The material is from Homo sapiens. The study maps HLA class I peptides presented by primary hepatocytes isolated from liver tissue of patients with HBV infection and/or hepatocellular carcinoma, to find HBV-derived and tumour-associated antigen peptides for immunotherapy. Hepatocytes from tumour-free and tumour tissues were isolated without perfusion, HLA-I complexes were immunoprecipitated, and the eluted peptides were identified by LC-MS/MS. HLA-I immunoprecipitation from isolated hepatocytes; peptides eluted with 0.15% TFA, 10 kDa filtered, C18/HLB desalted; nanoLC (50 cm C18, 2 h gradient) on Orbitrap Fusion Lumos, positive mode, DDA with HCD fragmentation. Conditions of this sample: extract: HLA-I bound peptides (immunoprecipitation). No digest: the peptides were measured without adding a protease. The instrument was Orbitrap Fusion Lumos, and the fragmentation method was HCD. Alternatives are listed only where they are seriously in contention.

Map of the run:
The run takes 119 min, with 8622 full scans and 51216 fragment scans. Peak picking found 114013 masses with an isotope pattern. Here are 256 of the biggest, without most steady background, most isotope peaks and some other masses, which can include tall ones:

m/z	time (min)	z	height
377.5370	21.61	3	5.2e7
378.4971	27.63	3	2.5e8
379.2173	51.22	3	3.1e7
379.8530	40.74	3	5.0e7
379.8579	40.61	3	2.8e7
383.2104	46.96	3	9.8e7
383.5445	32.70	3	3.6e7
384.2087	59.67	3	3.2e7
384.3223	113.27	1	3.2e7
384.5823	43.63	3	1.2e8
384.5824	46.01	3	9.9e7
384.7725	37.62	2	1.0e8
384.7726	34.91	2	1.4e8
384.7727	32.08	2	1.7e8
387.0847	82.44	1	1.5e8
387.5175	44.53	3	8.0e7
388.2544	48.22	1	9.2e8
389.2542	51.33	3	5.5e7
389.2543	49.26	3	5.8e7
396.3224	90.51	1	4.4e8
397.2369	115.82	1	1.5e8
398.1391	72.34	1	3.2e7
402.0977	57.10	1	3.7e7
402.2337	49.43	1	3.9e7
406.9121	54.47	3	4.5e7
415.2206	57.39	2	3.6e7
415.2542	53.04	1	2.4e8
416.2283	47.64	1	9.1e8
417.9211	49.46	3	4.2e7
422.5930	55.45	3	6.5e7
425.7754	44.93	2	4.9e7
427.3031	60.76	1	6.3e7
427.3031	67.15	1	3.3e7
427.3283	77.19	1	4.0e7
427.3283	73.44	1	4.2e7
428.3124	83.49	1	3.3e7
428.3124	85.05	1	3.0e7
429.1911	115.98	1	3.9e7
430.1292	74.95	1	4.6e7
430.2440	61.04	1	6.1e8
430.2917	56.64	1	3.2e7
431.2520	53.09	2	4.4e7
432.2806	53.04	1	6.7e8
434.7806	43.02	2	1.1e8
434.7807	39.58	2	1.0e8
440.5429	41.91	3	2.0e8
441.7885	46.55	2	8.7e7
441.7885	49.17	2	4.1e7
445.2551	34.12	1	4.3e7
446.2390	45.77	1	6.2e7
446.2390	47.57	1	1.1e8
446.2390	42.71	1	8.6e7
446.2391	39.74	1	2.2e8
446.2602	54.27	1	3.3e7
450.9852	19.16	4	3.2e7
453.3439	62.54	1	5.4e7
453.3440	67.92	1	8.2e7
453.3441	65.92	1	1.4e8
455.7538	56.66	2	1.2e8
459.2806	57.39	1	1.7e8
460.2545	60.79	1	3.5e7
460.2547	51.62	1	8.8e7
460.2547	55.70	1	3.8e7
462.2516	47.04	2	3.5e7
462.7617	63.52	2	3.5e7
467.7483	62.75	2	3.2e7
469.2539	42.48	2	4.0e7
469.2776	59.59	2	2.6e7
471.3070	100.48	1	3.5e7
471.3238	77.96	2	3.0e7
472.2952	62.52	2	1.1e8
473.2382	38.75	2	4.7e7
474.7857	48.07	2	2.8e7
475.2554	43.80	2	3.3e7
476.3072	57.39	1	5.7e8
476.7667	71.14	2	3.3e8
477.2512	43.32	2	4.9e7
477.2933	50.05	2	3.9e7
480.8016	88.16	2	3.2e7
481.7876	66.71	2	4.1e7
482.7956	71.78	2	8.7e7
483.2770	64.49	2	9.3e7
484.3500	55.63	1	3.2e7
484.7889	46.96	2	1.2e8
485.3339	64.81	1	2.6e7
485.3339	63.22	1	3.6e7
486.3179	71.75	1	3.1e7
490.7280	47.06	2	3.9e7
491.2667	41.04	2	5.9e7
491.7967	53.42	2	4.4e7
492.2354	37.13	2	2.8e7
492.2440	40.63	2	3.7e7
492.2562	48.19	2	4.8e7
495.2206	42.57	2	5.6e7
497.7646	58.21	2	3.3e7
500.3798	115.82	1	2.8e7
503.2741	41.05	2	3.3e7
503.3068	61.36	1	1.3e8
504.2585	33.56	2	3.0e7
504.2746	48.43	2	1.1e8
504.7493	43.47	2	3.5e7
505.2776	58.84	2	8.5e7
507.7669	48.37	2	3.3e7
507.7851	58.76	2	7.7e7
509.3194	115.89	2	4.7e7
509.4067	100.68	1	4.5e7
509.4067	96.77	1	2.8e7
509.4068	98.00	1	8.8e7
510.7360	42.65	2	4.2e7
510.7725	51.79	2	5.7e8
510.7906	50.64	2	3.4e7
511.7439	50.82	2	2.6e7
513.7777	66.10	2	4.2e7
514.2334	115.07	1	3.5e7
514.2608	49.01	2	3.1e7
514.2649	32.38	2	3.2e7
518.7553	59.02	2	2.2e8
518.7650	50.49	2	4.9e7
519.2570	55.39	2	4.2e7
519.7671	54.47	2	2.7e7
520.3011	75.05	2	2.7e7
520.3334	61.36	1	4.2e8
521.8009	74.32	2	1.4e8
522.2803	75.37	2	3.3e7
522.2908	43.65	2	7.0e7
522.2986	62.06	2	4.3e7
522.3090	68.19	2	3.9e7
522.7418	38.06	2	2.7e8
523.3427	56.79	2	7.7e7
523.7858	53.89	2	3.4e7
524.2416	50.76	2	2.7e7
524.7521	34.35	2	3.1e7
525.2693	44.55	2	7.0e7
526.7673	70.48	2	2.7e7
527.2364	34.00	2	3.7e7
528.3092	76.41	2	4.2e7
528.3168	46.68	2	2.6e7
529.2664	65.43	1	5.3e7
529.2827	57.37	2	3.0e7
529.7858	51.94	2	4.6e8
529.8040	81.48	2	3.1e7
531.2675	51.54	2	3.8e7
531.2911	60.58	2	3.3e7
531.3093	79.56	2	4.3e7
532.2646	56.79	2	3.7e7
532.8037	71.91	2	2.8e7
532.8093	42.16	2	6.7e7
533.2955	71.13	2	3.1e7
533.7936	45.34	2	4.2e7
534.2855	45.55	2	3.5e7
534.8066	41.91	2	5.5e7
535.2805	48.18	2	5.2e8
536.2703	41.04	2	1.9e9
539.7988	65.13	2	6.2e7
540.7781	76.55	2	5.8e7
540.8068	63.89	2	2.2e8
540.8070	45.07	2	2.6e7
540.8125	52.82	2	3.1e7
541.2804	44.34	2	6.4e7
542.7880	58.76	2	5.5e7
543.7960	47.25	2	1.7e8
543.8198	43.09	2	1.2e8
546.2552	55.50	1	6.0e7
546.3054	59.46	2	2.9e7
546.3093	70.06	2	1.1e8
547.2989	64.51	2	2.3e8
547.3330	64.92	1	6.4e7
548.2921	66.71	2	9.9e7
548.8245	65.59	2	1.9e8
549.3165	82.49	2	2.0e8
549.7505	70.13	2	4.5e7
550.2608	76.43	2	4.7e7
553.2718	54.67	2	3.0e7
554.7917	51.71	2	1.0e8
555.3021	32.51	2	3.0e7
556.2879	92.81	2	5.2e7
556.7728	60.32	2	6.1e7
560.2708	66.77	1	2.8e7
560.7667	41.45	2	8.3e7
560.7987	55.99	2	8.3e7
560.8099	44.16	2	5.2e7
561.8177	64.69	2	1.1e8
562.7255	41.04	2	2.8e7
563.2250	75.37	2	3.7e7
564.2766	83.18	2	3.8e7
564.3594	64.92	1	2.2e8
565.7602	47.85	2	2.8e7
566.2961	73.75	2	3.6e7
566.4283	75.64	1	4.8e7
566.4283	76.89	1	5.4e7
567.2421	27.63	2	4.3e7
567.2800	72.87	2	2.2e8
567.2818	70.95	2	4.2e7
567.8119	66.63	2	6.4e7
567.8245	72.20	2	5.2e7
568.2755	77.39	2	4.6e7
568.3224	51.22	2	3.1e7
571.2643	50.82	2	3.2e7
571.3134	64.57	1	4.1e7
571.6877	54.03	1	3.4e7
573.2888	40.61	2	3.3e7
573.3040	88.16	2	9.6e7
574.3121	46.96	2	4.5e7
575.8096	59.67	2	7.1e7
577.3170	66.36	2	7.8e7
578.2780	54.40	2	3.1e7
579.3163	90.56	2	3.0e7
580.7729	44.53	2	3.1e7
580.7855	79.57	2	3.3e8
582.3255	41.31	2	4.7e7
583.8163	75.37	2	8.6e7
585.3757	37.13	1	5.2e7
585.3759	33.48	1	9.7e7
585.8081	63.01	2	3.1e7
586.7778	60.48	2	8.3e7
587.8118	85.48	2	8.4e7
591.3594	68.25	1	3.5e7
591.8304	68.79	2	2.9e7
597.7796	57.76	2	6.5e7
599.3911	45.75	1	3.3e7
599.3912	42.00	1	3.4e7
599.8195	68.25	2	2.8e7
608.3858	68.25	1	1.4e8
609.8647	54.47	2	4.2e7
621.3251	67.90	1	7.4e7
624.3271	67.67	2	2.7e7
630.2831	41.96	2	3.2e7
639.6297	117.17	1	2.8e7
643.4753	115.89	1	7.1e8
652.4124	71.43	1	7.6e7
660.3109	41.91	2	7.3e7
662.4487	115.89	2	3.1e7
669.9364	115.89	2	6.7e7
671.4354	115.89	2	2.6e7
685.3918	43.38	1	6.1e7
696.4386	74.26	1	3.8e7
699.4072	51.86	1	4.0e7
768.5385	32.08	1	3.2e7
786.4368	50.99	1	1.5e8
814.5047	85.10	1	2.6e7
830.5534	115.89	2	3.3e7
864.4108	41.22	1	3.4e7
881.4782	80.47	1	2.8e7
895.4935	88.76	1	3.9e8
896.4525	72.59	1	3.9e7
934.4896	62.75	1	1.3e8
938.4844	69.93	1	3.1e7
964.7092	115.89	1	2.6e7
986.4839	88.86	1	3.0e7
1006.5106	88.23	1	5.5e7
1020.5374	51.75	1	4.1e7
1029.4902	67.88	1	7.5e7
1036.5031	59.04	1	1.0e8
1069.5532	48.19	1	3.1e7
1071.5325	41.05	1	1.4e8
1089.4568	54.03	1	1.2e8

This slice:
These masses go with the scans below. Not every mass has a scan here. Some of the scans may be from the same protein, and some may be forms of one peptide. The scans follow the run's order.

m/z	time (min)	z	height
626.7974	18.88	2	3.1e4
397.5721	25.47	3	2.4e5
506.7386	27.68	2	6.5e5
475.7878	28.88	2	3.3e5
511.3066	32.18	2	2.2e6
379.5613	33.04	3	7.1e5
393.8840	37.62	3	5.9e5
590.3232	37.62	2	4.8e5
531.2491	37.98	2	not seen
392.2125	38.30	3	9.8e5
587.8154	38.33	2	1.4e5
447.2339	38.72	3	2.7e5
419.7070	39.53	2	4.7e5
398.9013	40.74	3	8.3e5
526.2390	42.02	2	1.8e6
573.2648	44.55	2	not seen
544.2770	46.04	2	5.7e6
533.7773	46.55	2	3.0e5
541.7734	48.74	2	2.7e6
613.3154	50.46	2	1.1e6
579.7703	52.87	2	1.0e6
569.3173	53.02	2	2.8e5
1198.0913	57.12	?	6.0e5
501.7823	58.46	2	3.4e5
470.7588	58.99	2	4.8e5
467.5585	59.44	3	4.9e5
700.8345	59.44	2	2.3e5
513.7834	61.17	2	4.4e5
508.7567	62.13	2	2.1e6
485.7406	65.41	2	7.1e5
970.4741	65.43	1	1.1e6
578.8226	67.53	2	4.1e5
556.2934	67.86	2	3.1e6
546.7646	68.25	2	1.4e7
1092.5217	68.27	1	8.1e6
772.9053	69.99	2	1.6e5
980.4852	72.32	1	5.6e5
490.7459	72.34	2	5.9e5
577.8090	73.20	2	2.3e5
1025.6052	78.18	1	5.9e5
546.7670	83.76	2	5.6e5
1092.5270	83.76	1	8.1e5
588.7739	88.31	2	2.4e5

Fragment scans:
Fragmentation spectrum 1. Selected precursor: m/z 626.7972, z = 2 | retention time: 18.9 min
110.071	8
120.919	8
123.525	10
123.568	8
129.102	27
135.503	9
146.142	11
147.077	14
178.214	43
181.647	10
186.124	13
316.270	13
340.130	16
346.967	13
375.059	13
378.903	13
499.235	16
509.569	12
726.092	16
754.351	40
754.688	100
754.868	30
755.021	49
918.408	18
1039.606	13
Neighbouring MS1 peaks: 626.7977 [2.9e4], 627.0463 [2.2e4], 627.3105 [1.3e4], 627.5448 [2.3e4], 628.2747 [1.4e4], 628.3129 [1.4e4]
Peptide: not identified

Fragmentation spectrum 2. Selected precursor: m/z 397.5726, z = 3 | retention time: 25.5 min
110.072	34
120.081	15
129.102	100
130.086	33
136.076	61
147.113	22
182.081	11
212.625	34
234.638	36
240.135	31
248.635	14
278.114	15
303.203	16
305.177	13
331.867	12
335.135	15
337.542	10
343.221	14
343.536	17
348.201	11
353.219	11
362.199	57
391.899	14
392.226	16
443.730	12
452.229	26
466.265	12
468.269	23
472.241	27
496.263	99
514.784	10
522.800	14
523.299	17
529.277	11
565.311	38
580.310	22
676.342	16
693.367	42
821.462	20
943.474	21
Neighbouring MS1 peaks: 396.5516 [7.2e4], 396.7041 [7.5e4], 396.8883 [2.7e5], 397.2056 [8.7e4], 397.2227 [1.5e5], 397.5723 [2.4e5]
Peptide: KQIKQLRNY
How sure: very strong
Matched peaks: y1 (182.081); y3 (452.229); y4 (565.311); y5 (693.367); y6 (821.462); y2-H2O (278.114); y5-NH3 (676.342); b2-NH3 (240.135); b2-H2O++ (120.081); b3-NH3 (353.219); precursor-NH3+++ (391.899); imm. Y (136.076)

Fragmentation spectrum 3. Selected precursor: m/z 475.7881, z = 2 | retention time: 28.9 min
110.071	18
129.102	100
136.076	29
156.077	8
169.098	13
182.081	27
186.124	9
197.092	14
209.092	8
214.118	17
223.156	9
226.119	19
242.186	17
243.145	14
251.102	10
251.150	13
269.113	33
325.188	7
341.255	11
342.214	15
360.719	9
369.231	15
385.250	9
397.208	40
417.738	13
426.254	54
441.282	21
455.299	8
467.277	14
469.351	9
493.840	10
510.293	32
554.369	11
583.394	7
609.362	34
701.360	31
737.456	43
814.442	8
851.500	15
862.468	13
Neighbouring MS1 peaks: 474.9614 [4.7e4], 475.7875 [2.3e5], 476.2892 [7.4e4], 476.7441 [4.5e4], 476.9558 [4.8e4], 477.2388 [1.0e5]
Peptide: VNKVIKSY
How sure: very strong
Matched peaks: y1 (182.081); y2 (269.113); y3 (397.208); y4 (510.293); y5 (609.362); y6 (737.456); y6++ (369.231); y7 (851.500); y7++ (426.254); b2 (214.118); b3 (342.214); b4 (441.282); b5 (554.369); b7++ (385.250); y2-H2O (251.102); y6-NH3++ (360.719); y7-NH3++ (417.738); b2-NH3 (197.092); b3-NH3 (325.188); a2 (186.124); precursor-NH3++ (467.277); internal IK (242.186); internal NK (243.145); internal KVI (341.255); internal NKVI (455.299); internal KVIK (469.351); imm. Y (136.076)

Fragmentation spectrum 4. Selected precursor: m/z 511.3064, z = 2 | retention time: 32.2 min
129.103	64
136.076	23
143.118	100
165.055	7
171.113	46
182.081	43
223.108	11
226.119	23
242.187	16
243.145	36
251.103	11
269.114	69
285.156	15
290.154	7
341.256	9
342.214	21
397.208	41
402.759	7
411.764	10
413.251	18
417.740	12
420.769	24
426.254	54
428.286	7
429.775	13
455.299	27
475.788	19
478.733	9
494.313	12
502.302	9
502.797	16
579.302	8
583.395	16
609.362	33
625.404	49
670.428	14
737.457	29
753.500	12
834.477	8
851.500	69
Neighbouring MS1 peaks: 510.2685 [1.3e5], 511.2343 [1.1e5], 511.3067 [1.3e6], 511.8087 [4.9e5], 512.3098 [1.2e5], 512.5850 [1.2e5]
Compared with scan 3, the neutral mass is about 71.04 Da heavier. Recurring here: that scan's y1, y2, y3, y5, y6, y7 and y7++. Moved by the same mass, divided by the ion's charge: that scan's b2 to 285.156 (b3 here), b3 to 413.251 (b4 here), b5 to 625.404 (b6 here), b7++ to 420.769 (b8++ here).
Peptide: AVNKVIKSY
How sure: very strong
Matched peaks: y1 (182.081); y2 (269.114); y3 (397.208); y5 (609.362); y6 (737.457); y7 (851.500); y7++ (426.254); y8++ (475.788); b2 (171.113); b3 (285.156); b4 (413.251); b6 (625.404); b7 (753.500); b8++ (420.769); y2-H2O (251.103); y7-NH3 (834.477); y7-NH3++ (417.740); b5-H2O (494.313); b8-H2O++ (411.764); a2 (143.118); precursor-H2O++ (502.302); precursor-NH3++ (502.797); internal IK (242.187); internal NK (243.145); internal KVI (341.256); internal VNK (342.214); internal VIKS (428.286); internal NKVI (455.299); imm. Y (136.076)

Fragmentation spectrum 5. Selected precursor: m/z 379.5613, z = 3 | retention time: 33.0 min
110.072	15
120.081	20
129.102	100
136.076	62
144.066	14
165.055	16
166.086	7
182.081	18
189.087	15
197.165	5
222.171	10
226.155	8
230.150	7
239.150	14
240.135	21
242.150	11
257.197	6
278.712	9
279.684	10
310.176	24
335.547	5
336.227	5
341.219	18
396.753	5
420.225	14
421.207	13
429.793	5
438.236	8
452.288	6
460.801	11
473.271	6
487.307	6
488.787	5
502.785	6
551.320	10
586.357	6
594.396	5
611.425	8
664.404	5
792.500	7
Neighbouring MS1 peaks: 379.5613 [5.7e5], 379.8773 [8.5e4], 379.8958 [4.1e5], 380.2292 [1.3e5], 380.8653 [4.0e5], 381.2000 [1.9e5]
Peptide: DTKKILQKY
How sure: very strong
Matched peaks: y1 (182.081); y2 (310.176); y3 (438.236); y4 (551.320); y5 (664.404); y6 (792.500); y6++ (396.753); y7++ (460.801); b4 (473.271); b5 (586.357); y3-H2O (420.225); y3-NH3 (421.207); y7-NH3++ (452.288); b6-H2O++ (341.219); a2 (189.087); imm. Y (136.076)

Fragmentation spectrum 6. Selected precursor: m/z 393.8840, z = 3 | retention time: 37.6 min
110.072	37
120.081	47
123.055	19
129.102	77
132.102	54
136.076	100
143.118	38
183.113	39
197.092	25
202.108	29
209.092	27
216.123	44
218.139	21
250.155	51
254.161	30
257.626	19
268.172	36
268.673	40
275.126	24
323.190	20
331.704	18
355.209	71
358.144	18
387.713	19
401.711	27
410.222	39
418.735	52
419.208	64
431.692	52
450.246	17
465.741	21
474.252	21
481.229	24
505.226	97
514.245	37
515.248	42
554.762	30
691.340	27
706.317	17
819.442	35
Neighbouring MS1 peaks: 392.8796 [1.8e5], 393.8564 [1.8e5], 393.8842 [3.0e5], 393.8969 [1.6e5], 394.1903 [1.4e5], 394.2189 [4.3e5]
Peptide: KIREYEQTL
How sure: strong
Matched peaks: y1 (132.102); b6 (819.442); b6++ (410.222); b7++ (474.252); b6-NH3++ (401.711); b7-NH3++ (465.741); imm. Y (136.076)

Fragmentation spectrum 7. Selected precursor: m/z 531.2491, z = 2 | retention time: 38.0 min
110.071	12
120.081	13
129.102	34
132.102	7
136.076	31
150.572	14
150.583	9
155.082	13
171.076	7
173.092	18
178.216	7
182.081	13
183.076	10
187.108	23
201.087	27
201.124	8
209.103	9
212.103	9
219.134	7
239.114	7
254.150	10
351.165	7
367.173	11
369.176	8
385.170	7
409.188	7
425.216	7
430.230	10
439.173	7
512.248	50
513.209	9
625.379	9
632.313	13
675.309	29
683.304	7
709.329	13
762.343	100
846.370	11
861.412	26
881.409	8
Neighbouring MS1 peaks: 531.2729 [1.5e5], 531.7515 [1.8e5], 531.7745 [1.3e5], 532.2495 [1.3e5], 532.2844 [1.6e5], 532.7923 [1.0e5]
Peptide: EAVSYSSRY
How sure: very strong
Matched peaks: y1 (182.081); y3 (425.216); y4 (512.248); y5 (675.309); y6 (762.343); y7 (861.412); b2 (201.087); b2-H2O (183.076); b4-H2O (369.176); a2 (173.092); internal VS (187.108); imm. Y (136.076)

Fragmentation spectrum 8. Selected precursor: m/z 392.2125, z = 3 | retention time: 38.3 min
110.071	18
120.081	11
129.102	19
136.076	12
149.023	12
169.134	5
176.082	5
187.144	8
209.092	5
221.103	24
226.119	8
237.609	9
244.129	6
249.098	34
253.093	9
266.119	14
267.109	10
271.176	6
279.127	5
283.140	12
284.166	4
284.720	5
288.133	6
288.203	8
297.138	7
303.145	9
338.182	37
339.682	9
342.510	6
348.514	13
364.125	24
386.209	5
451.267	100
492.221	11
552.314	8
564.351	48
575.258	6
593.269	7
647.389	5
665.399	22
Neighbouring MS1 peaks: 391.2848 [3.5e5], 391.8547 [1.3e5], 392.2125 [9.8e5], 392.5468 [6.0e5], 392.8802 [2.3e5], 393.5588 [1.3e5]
Peptide: EHDKTLYRI
How sure: very strong
Matched peaks: y2 (288.203); y3 (451.267); y4 (564.351); y5 (665.399); b2 (267.109); y2-NH3 (271.176); y5-H2O (647.389); b2-H2O (249.098); b3-H2O (364.125); b4-H2O (492.221); b5-H2O (593.269); b5-H2O++ (297.138); precursor-H2O+++ (386.209); internal DK (244.129); internal HD (253.093); imm. H (110.071); imm. Y (136.076)

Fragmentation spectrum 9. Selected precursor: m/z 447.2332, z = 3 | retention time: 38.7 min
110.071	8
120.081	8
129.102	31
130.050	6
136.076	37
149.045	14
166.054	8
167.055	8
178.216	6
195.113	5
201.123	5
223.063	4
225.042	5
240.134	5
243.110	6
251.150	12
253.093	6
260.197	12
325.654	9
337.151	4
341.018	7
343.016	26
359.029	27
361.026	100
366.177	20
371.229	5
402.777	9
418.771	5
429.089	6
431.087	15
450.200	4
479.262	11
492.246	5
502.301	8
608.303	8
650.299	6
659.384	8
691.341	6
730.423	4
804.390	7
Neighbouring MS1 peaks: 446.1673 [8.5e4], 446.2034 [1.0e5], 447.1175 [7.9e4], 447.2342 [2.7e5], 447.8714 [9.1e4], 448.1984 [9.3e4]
Peptide: LHDIETENQKL
How sure: very strong
Matched peaks: y2 (260.197); y4 (502.301); b2 (251.150); b3 (366.177); b4 (479.262); b4++ (240.134); b5 (608.303); y3-NH3 (371.229); b6-H2O (691.341); imm. H (110.071)

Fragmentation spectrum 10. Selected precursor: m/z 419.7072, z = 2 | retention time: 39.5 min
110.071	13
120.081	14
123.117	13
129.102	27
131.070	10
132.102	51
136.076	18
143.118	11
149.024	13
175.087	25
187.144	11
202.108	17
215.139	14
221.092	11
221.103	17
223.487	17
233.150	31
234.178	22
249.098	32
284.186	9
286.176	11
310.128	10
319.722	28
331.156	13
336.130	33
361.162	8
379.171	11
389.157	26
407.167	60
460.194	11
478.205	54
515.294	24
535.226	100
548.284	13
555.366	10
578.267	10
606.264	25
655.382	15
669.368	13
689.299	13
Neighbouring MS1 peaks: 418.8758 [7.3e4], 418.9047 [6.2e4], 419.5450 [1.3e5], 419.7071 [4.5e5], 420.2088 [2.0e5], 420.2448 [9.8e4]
Peptide: [Gln->pyro-Glu]-QHSAAGATI
How sure: very strong
Matched peaks: y1 (132.102); y2 (233.150); b2 (249.098); b3 (336.130); b4 (407.167); b5 (478.205); b6 (535.226); b7 (606.264); y2-H2O (215.139); y3-H2O (286.176); b4-H2O (389.157); b5-H2O (460.194); b8-H2O (689.299); a2 (221.103); a4 (379.171); a7 (578.267); imm. H (110.071)

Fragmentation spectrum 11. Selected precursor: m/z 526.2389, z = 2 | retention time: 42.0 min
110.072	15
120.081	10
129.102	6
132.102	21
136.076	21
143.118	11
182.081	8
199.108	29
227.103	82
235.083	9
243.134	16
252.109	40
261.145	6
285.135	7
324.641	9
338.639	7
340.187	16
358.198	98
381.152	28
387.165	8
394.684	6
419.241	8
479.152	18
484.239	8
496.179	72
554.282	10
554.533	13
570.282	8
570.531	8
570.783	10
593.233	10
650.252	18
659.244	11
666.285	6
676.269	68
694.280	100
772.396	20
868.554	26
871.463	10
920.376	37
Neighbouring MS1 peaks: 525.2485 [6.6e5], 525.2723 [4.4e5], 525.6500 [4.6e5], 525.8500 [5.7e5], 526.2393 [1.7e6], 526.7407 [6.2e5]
Peptide: NHEDPTPEI
How sure: very strong
Matched peaks: y1 (132.102); y2 (261.145); y3 (358.198); b2 (252.109); b3 (381.152); b4 (496.179); b5 (593.233); b6 (694.280); b8 (920.376); y2-H2O (243.134); y3-H2O (340.187); b2-NH3 (235.083); b4-NH3 (479.152); b6-H2O (676.269); b6-H2O++ (338.639); b7-H2O++ (387.165); a6 (666.285); internal PT (199.108); internal PE (227.103); imm. H (110.072)

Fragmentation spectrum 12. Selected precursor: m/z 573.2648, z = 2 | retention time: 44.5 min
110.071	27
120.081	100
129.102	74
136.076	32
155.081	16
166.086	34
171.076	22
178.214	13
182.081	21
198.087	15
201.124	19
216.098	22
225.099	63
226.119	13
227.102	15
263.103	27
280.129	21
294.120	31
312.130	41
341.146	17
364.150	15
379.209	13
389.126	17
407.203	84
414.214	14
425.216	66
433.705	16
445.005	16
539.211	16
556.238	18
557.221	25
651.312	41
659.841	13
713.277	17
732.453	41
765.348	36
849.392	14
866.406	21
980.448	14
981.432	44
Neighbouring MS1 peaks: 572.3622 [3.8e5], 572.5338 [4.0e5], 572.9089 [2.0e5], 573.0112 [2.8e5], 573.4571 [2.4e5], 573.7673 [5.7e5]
Peptide: SHSIPENTNF
How sure: very strong
Matched peaks: y1 (166.086); y2 (280.129); b2 (225.099); b3 (312.130); b4 (425.216); b6 (651.312); b7 (765.348); b8 (866.406); b8++ (433.705); b9 (980.448); y2-NH3 (263.103); y3-NH3 (364.150); b3-H2O (294.120); b4-H2O (407.203); internal NT-H2O (198.087); internal SI (201.124); internal NT (216.098); internal PE (227.102); internal PEN (341.146); internal PENTN (556.238); imm. H (110.071); imm. F (120.081)

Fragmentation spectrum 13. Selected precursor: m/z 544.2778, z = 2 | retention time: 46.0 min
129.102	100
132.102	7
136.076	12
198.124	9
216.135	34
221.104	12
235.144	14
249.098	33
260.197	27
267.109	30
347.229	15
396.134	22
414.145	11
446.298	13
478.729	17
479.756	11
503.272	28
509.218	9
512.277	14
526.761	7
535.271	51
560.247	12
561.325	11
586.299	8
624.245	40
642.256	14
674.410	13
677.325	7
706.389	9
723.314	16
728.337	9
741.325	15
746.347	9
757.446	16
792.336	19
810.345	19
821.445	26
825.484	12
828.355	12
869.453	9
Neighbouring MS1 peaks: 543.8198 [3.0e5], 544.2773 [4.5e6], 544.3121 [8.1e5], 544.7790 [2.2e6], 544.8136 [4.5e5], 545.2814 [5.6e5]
Peptide: EHM[Oxidation]LDVSKL
How sure: very strong
Matched peaks: y1 (132.102); y2 (260.197); y3 (347.229); y4 (446.298); y5 (561.325); y6 (674.410); y7 (821.445); y8++ (479.756); b2 (267.109); b3 (414.145); b5 (642.256); b6 (741.325); b7 (828.355); b8++ (478.729); y7-CH4SO (757.446); b2-H2O (249.098); b3-H2O (396.134); b4-H2O (509.218); b5-H2O (624.245); b6-CH4SO (677.325); b6-H2O (723.314); b7-H2O (810.345); precursor-CH4SO++ (512.277); precursor-H2O++ (535.271); internal SK-H2O (198.124); internal SK (216.135)

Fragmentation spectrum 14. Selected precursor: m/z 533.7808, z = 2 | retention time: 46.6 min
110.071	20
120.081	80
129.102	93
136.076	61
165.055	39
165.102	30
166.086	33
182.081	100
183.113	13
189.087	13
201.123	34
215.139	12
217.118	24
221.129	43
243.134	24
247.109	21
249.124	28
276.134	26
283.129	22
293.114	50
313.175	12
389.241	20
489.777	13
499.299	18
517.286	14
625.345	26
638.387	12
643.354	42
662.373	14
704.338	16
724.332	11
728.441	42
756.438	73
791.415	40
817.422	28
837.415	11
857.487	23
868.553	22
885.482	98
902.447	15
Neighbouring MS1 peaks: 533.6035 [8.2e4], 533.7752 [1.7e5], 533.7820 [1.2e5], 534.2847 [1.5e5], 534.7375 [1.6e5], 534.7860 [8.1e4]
Peptide: RTIQGSIEY
How sure: very strong
Matched peaks: y1 (182.081); b4 (499.299); b6 (643.354); b7 (756.438); b8 (885.482); y2-H2O (293.114); b6-H2O (625.345); b6-H2O++ (313.175); a7 (728.441); a8 (857.487); imm. Y (136.076)

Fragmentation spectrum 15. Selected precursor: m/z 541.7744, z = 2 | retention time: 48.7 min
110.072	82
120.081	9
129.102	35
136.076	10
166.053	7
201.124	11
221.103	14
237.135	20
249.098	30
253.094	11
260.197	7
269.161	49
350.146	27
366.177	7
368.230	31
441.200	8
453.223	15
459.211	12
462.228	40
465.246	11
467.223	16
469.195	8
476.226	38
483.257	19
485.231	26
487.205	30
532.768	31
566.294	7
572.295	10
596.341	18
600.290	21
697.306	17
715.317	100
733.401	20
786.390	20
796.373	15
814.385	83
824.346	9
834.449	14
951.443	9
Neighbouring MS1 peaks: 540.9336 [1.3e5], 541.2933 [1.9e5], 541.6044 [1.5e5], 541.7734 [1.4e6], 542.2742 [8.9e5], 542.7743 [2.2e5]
Peptide: [Gln->pyro-Glu]-QHTHIDVHI
How sure: very strong
Matched peaks: y2 (269.161); y3 (368.230); y4 (483.257); y5 (596.341); y6 (733.401); y7 (834.449); b2 (249.098); b3 (350.146); b4 (487.205); b5 (600.290); b6 (715.317); b7 (814.385); b8 (951.443); b8++ (476.226); y4-H2O (465.246); b4-H2O (469.195); b6-H2O (697.306); b7-H2O (796.373); b8-H2O++ (467.223); a2 (221.103); a4 (459.211); a5 (572.295); a7 (786.390); precursor-H2O++ (532.768); internal VH (237.135); internal HID (366.177); imm. H (110.072)

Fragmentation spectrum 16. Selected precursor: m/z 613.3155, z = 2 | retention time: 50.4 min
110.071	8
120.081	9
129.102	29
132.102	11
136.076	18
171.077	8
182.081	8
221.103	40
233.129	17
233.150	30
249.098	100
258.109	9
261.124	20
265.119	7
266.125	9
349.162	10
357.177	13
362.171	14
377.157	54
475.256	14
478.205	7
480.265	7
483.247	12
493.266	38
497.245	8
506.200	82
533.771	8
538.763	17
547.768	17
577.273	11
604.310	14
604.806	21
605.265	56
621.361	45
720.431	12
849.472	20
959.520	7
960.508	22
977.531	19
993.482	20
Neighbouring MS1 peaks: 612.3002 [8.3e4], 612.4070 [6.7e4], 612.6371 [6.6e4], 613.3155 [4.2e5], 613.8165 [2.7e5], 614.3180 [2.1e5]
Peptide: [Gln->pyro-Glu]-QHQEVKPYTL
How sure: very strong
Matched peaks: y1 (132.102); y2 (233.150); y4 (493.266); y5 (621.361); y6 (720.431); y7 (849.472); y8 (977.531); b2 (249.098); b3 (377.157); b4 (506.200); b5 (605.265); b8 (993.482); b8++ (497.245); b9++ (547.768); y4-H2O (475.256); y8-H2O (959.520); y8-NH3 (960.508); y8-H2O++ (480.265); b9-H2O++ (538.763); a2 (221.103); a3 (349.162); a4 (478.205); a5 (577.273); precursor-H2O++ (604.310); precursor-NH3++ (604.806); internal PY-CO (233.129); internal QE (258.109); internal PY (261.124); internal YT (265.119); internal HQ (266.125); internal QEV (357.177); internal PYT (362.171); imm. H (110.071); imm. Y (136.076)

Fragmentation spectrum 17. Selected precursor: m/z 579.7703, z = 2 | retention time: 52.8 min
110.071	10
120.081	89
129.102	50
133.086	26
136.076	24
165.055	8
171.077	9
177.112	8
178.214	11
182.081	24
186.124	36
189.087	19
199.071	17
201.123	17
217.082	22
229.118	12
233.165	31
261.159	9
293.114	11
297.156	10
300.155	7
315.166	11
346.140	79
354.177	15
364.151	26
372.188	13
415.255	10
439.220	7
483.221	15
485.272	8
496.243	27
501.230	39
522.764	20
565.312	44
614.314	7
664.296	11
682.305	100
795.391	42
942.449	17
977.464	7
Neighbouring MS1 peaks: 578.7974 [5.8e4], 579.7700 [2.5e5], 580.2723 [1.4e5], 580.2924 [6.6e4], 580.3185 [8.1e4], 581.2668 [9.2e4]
Peptide: DTFIGEGKEY
How sure: very strong
Matched peaks: y1 (182.081); y3 (439.220); y4 (496.243); y6 (682.305); y7 (795.391); y8 (942.449); b2 (217.082); b3 (364.151); b9 (977.464); y2-H2O (293.114); y6-H2O (664.296); b2-H2O (199.071); b3-H2O (346.140); a2 (189.087); internal GK (186.124); internal FI-CO (233.165); internal FI (261.159); internal EGK-H2O (297.156); internal IGE (300.155); internal EGK (315.166); internal GEGK (372.188); imm. F (120.081); imm. Y (136.076)

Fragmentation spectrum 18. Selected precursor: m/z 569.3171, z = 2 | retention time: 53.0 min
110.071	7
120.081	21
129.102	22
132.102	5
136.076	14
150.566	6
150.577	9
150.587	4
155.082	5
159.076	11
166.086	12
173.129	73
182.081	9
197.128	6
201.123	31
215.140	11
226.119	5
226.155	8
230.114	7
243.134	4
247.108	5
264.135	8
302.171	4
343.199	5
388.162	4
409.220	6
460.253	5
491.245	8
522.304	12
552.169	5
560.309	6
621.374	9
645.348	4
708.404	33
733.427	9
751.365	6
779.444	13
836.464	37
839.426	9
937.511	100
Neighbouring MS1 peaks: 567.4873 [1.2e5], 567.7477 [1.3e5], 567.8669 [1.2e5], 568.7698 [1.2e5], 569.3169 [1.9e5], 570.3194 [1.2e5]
Peptide: TVTGASVIRAY
How sure: very strong
Matched peaks: y1 (182.081); y3 (409.220); y4 (522.304); y5 (621.374); y6 (708.404); y7 (779.444); y8 (836.464); y9 (937.511); b2 (201.123); b3 (302.171); y9-H2O++ (460.253); a2 (173.129); precursor-H2O++ (560.309); internal TG (159.076); internal TGA (230.114); imm. Y (136.076)

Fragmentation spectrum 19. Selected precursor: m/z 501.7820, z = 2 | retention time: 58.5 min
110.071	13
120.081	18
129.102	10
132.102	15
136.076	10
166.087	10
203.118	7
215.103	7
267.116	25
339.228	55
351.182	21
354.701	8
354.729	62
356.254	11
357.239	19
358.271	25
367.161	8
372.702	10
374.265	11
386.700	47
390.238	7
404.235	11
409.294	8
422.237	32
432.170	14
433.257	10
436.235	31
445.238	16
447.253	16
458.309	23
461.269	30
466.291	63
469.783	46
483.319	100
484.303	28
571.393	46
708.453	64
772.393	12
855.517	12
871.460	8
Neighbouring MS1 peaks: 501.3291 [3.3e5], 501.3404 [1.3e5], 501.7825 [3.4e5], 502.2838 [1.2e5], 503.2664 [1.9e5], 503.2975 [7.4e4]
Peptide: M[Oxidation]FHIRAVI
How sure: very strong
Matched peaks: y1 (132.102); y4 (458.309); y5 (571.393); y6 (708.453); y6++ (354.729); y7 (855.517); b3 (432.170); b5++ (351.182); b6 (772.393); b6++ (386.700); b7 (871.460); b7++ (436.235); a2 (267.116); precursor-CH4SO++ (469.783); imm. H (110.071); imm. F (120.081)

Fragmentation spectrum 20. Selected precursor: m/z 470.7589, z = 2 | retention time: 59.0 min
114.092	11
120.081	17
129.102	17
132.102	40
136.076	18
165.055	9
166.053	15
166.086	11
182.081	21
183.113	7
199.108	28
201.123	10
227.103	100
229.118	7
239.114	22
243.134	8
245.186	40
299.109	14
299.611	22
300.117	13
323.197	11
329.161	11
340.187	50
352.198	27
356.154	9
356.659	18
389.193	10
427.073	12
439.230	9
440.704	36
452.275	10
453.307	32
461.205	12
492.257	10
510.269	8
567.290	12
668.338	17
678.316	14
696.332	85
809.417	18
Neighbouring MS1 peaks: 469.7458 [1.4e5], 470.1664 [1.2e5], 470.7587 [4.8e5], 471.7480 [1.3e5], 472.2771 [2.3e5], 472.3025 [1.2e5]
Peptide: THLSAGELL
How sure: very strong
Matched peaks: y1 (132.102); y2 (245.186); b2 (239.114); b3 (352.198); b4 (439.230); b5 (510.269); b6 (567.290); b7 (696.332); b8 (809.417); y1-H2O (114.092); b5-H2O (492.257); b7-H2O (678.316); a7 (668.338)

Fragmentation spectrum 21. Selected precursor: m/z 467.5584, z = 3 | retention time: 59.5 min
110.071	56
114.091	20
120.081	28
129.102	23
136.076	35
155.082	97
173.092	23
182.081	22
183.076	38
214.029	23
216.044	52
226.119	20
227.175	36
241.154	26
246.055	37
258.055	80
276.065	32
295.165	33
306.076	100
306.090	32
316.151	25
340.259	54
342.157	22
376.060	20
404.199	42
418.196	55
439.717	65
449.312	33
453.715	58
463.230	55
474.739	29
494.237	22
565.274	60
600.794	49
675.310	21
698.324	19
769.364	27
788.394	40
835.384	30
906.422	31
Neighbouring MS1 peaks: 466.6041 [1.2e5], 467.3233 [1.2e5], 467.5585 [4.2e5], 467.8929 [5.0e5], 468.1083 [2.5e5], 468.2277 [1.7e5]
Peptide: EAAGFHLNEHLY
How sure: very strong
Matched peaks: y1 (182.081); y2 (295.165); y5 (675.310); y6 (788.394); y7++ (463.230); y9++ (565.274); y10++ (600.794); b2-H2O (183.076); a2 (173.092); internal GFH (342.157); internal HLNE (494.237); imm. H (110.071); imm. F (120.081); imm. Y (136.076)

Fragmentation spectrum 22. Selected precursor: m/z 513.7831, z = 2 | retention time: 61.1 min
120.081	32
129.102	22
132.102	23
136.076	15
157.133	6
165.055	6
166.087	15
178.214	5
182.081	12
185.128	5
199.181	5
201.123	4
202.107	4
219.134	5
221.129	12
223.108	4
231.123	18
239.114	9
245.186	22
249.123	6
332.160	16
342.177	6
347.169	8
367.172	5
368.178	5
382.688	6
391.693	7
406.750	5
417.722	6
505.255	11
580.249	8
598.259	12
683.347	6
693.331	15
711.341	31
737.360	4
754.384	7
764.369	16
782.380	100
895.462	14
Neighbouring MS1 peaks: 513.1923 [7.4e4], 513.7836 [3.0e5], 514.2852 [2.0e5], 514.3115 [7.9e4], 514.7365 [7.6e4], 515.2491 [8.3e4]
Peptide: THQSGSLALL
How sure: very strong
Matched peaks: y1 (132.102); y2 (245.186); b2 (239.114); b3 (367.172); b6 (598.259); b7 (711.341); b8 (782.380); b8++ (391.693); b9 (895.462); b6-H2O (580.249); b7-H2O (693.331); b7-H2O++ (347.169); b8-H2O (764.369); b8-H2O++ (382.688); a7 (683.347); a8 (754.384); internal LA-CO (157.133); internal LA (185.128); internal SL (201.123)

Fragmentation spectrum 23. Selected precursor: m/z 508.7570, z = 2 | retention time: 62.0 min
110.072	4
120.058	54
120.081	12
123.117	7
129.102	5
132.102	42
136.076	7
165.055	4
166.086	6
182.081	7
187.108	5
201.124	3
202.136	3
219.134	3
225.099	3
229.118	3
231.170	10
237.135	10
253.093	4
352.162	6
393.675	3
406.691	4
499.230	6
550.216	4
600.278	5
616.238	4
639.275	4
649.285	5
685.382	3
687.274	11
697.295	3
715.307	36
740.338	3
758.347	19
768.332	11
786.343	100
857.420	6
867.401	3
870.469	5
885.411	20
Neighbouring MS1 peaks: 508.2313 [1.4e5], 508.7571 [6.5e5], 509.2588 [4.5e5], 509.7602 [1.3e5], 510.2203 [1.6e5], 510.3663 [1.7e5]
Peptide: VHDFTDAVI
How sure: very strong
Matched peaks: y1 (132.102); y2 (231.170); b2 (237.135); b3 (352.162); b4 (499.230); b5 (600.278); b6 (715.307); b7 (786.343); b7++ (393.675); b8 (885.411); b6-H2O (697.295); b7-H2O (768.332); b8-H2O (867.401); a7 (758.347); a8 (857.420); internal HD-CO (225.099); internal HD (253.093); imm. H (110.072); imm. F (120.081)

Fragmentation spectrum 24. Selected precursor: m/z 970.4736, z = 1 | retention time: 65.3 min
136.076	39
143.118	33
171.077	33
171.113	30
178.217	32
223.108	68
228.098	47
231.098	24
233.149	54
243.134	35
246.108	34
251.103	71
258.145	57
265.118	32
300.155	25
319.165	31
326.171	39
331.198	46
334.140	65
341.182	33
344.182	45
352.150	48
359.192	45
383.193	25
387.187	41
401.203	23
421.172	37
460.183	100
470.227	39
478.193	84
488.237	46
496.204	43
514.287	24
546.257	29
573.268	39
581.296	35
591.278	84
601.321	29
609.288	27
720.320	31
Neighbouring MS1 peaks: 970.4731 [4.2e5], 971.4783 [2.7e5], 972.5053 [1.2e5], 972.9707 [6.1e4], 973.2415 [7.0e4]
Peptide: SYTSGLETL
How sure: very strong
Matched peaks: y2 (233.149); b2 (251.103); b3 (352.150); b5 (496.204); b6 (609.288); y3-H2O (344.182); y5-H2O (514.287); y6-H2O (601.321); b4-H2O (421.172); b5-H2O (478.193); b6-H2O (591.278); b7-H2O (720.320); a2 (223.108); a6 (581.296); internal TSG-H2O (228.098); internal TSG (246.108); internal SGL (258.145); internal GLE (300.155); internal TSGL (359.192); internal SGLE (387.187); internal GLET (401.203); imm. Y (136.076)

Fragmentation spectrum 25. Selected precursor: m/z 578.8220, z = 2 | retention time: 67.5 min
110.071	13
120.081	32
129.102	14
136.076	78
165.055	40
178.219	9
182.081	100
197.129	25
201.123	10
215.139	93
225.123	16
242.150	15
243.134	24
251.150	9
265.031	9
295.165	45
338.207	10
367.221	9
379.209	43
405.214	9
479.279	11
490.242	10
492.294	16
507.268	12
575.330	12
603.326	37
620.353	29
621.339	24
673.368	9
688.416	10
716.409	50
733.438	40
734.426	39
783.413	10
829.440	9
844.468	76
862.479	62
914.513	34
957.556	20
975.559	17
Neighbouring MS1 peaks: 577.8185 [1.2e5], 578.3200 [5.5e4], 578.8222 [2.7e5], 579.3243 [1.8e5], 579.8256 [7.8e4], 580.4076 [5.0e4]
Peptide: EIIQHIQLY
How sure: very strong
Matched peaks: y1 (182.081); y2 (295.165); y5 (673.368); y7 (914.513); b2 (243.134); b5 (621.339); b6 (734.426); b7 (862.479); b8 (975.559); y3-H2O (405.214); b2-H2O (225.123); b3-H2O (338.207); b5-H2O (603.326); b6-H2O (716.409); b7-H2O (844.468); b8-H2O (957.556); b8-H2O++ (479.279); a2 (215.139); internal IQ (242.150); internal HI (251.150); internal IQH (379.209); internal IIQH (492.294); internal QHIQ (507.268); imm. H (110.071); imm. Y (136.076)

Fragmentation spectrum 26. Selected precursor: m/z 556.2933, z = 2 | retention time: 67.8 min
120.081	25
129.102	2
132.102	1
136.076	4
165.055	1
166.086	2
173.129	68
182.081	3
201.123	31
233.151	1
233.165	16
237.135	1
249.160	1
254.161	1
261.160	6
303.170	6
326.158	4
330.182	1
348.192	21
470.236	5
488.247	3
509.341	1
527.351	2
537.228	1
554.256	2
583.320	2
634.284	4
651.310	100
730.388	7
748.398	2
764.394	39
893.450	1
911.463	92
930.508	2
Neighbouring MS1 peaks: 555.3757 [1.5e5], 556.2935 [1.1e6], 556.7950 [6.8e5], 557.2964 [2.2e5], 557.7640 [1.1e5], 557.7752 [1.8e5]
Peptide: SLFLPRTDY
How sure: very strong
Matched peaks: y1 (182.081); y4 (554.256); y5 (651.310); y5++ (326.158); y6 (764.394); y7 (911.463); b2 (201.123); b3 (348.192); b8 (930.508); y4-NH3 (537.228); y5-NH3 (634.284); y7-H2O (893.450); b3-H2O (330.182); a2 (173.129); internal LF-CO (233.165); internal PR (254.161); internal LF (261.160); internal PRTD (470.236); imm. F (120.081); imm. Y (136.076)

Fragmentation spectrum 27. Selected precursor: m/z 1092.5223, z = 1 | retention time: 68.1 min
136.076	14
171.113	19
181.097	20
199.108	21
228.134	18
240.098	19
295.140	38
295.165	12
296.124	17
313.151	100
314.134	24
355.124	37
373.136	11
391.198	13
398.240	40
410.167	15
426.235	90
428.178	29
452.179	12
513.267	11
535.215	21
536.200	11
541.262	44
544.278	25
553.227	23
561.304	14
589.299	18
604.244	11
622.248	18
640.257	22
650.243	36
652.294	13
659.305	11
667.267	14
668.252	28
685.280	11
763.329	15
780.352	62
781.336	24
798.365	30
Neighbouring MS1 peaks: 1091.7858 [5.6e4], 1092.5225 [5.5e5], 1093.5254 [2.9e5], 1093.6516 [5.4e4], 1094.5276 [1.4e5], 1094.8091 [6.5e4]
Peptide: EQDPTNLYI
How sure: strong
Matched peaks: y2 (295.165); b3 (373.136); b6 (685.280); b7 (798.365); b4-H2O (452.179); b5-H2O (553.227); b6-H2O (667.267); b6-NH3 (668.252); b7-H2O (780.352); b7-NH3 (781.336); internal PTN-H2O (295.140); internal DPT-H2O (296.124); internal PTN (313.151); internal DPT (314.134); internal NLY (391.198); internal PTNL (426.235); internal DPTN (428.178); internal PTNLY (589.299); imm. Y (136.076)

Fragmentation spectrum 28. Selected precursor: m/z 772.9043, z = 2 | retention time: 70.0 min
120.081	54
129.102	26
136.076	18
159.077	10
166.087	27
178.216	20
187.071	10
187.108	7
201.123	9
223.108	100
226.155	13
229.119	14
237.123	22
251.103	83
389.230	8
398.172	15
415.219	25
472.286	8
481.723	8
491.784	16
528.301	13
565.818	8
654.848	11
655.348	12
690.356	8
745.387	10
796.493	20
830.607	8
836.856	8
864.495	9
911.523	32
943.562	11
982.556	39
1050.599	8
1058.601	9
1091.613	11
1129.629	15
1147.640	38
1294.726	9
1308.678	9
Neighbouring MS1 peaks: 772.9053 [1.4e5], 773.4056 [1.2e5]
Peptide: SYFPKKISELDAF
How sure: very strong
Matched peaks: y1 (166.087); y2 (237.123); y9 (1050.599); y10 (1147.640); b2 (251.103); b3 (398.172); b7 (864.495); b11 (1308.678); b11++ (654.848); y10-H2O (1129.629); a2 (223.108); internal DA-CO (159.077); internal DA (187.071); internal IS (201.123); internal PK (226.155); internal LD (229.119); imm. F (120.081); imm. Y (136.076); b11++ isotope (655.348)

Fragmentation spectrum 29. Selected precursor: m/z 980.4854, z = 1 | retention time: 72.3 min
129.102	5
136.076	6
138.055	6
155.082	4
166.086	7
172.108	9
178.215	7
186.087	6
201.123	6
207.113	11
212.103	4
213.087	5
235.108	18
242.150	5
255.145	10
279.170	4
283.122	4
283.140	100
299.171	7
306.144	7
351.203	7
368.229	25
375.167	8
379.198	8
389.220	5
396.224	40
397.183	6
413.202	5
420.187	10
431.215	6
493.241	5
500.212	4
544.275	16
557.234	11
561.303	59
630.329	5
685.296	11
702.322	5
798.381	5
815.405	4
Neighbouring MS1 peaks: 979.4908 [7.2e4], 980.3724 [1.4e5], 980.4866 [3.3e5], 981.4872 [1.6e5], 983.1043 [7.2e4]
Peptide: YAANPGQLF
How sure: very strong
Matched peaks: y1 (166.086); y2 (279.170); y5 (561.303); b2 (235.108); b3 (306.144); b4 (420.187); b7 (702.322); b8 (815.405); y3-H2O (389.220); y5-NH3 (544.275); b5-NH3 (500.212); b6-NH3 (557.234); b7-NH3 (685.296); b8-NH3 (798.381); a2 (207.113); internal ANP (283.140); internal GQL (299.171); internal PGQL (396.224); internal NPGQ (397.183); imm. Y (136.076)

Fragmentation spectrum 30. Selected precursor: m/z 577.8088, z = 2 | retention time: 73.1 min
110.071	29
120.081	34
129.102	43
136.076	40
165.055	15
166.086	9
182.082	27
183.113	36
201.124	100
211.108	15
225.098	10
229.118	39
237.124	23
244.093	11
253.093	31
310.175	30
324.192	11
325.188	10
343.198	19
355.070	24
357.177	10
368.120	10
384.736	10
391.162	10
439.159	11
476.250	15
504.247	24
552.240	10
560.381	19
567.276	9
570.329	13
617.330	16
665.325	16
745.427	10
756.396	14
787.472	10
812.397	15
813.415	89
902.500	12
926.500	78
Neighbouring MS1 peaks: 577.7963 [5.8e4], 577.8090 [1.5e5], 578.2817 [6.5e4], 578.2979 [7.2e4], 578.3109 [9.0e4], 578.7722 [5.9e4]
Peptide: EVLGGEFLKY
How sure: very strong
Matched peaks: y1 (182.082); y2 (310.175); y4 (570.329); y6 (756.396); y7 (813.415); y8 (926.500); b2 (229.118); b2-H2O (211.108); b3-H2O (324.192); b6-H2O (567.276); a2 (201.124); internal GGE (244.093); internal LGGE (357.177); internal GGEF (391.162); imm. F (120.081); imm. Y (136.076)

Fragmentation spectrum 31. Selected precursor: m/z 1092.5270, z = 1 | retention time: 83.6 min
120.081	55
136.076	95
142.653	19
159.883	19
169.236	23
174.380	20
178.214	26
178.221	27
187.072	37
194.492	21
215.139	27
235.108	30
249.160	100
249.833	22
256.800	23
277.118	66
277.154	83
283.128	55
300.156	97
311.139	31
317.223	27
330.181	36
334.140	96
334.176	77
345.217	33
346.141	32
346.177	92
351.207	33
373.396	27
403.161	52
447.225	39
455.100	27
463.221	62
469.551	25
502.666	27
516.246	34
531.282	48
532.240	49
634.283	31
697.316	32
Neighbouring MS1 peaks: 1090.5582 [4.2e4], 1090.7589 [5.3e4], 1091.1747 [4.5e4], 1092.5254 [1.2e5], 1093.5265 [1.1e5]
Peptide: YLGEFSITY
How sure: strong
Matched peaks: y2 (283.128); b2 (277.154); b3 (334.176); b4 (463.221); b6 (697.316); a2 (249.160); internal LGE (300.156); internal GEF (334.140); internal LGEF (447.225); imm. F (120.081); imm. Y (136.076)

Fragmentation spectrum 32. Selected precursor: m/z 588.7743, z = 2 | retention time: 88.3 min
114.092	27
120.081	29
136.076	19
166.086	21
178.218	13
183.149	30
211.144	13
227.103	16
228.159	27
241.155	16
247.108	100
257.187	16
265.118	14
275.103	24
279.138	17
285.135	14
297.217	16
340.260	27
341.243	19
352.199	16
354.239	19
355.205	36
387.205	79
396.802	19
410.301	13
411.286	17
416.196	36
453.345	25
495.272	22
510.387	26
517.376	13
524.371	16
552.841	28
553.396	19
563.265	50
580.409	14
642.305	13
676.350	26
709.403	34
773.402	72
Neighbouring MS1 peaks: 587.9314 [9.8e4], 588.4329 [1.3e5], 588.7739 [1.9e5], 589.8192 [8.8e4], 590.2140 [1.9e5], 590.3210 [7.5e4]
Peptide: [Gln->pyro-Glu]-QYEPLFHM[Oxidation]L
How sure: very strong
Matched peaks: y2 (279.138); y3 (416.196); y4 (563.265); y5 (676.350); y6 (773.402); y6++ (387.205); b2 (275.103); y1-H2O (114.092); y3-CH4SO (352.199); y6-CH4SO (709.403); y6-CH4SO++ (355.205); a2 (247.108); internal PL-CO (183.149); internal PL (211.144); internal EP (227.103); internal FH (285.135); internal PLFH (495.272); internal PLFHM[Oxidation] (642.305); imm. F (120.081); imm. Y (136.076)

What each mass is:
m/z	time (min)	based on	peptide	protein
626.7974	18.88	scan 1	unknown	-
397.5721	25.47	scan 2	KQIKQLRNY	DSP
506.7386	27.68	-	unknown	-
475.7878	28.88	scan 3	VNKVIKSY	PSMC2
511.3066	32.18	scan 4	AVNKVIKSY	PSMC2
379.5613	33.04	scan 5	DTKKILQKY	UGP2
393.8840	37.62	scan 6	KIREYEQTL	CUX1
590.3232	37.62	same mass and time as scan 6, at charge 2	KIREYEQTL	CUX1
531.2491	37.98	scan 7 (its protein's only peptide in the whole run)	EAVSYSSRY	RNLS (rests on one peptide)
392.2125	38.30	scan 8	EHDKTLYRI	TJP1
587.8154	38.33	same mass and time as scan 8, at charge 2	EHDKTLYRI	TJP1
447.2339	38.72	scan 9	LHDIETENQKL	CUX1
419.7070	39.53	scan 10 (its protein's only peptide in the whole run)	[Gln->pyro-Glu]-QHSAAGATI	POU2F1 (rests on one peptide)
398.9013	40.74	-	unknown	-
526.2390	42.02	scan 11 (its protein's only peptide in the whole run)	NHEDPTPEI	SNX13 (rests on one peptide)
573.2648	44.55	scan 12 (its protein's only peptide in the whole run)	SHSIPENTNF	SMAD3 (rests on one peptide)
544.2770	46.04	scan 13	EHM[Oxidation]LDVSKL	C2
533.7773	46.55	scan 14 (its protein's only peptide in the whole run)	RTIQGSIEY	ESRRA (rests on one peptide)
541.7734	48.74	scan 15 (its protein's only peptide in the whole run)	[Gln->pyro-Glu]-QHTHIDVHI	TMEM176A (rests on one peptide)
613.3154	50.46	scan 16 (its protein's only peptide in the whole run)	[Gln->pyro-Glu]-QHQEVKPYTL	MTHFS (rests on one peptide)
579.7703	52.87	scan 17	DTFIGEGKEY	UGP2
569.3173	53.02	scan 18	TVTGASVIRAY	ABCC3
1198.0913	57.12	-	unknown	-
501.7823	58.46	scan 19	M[Oxidation]FHIRAVI	HLA-DPA1
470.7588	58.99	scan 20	THLSAGELL	CMPK1
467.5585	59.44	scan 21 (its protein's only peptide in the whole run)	EAAGFHLNEHLY	CAPNS1 (rests on one peptide)
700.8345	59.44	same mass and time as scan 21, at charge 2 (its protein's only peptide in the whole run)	EAAGFHLNEHLY	CAPNS1 (rests on one peptide)
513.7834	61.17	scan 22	THQSGSLALL	COX15
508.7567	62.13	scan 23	VHDFTDAVI	CYP4F2 (or a close relative)
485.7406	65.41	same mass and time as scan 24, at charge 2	SYTSGLETL	DSP
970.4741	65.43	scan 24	SYTSGLETL	DSP
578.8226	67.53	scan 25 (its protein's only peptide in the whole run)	EIIQHIQLY	FAM135B (rests on one peptide)
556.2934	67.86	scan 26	SLFLPRTDY	HLA-DPA1
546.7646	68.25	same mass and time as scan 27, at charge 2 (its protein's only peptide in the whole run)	EQDPTNLYI	RBMS1 (or a close relative) (rests on one peptide)
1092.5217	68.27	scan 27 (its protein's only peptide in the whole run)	EQDPTNLYI	RBMS1 (or a close relative) (rests on one peptide)
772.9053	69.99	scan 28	SYFPKKISELDAF	PSME1
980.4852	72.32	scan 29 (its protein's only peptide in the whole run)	YAANPGQLF	NUDT16L1 (rests on one peptide)
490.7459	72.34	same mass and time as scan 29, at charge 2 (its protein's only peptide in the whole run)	YAANPGQLF	NUDT16L1 (rests on one peptide)
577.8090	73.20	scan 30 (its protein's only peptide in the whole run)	EVLGGEFLKY	KPNB1 (rests on one peptide)
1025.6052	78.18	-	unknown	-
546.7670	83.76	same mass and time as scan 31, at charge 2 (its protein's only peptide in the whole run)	YLGEFSITY	RPS15 (rests on one peptide)
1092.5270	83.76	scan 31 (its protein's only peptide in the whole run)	YLGEFSITY	RPS15 (rests on one peptide)
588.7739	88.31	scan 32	[Gln->pyro-Glu]-QYEPLFHM[Oxidation]L	PIK3CD

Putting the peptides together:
- Scans 2 and 24: 2 peptides of Desmoplakin (DSP, P15924). These scans cover residues 883-891 and 967-975 of its 2871 residues.
- Scans 3 and 4: 2 peptides of 26S proteasome regulatory subunit 7 (PSMC2, P35998). These scans cover residues 412-420 of its 433 residues.
- Scans 5 and 17: 2 peptides of UTP--glucose-1-phosphate uridylyltransferase (UGP2, Q16851). These scans cover residues 170-178 and 237-246 of its 508 residues.
- Scans 6 and 9: 2 peptides of Homeobox protein cut-like 1 (CUX1, P39880). These scans cover residues 108-118 and 145-153 of its 1505 residues.
- Scans 19 and 26: 2 peptides of HLA class II histocompatibility antigen, DP alpha 1 chain (HLA-DPA1, P20036). These scans cover residues 7-14 and 166-174 of its 260 residues.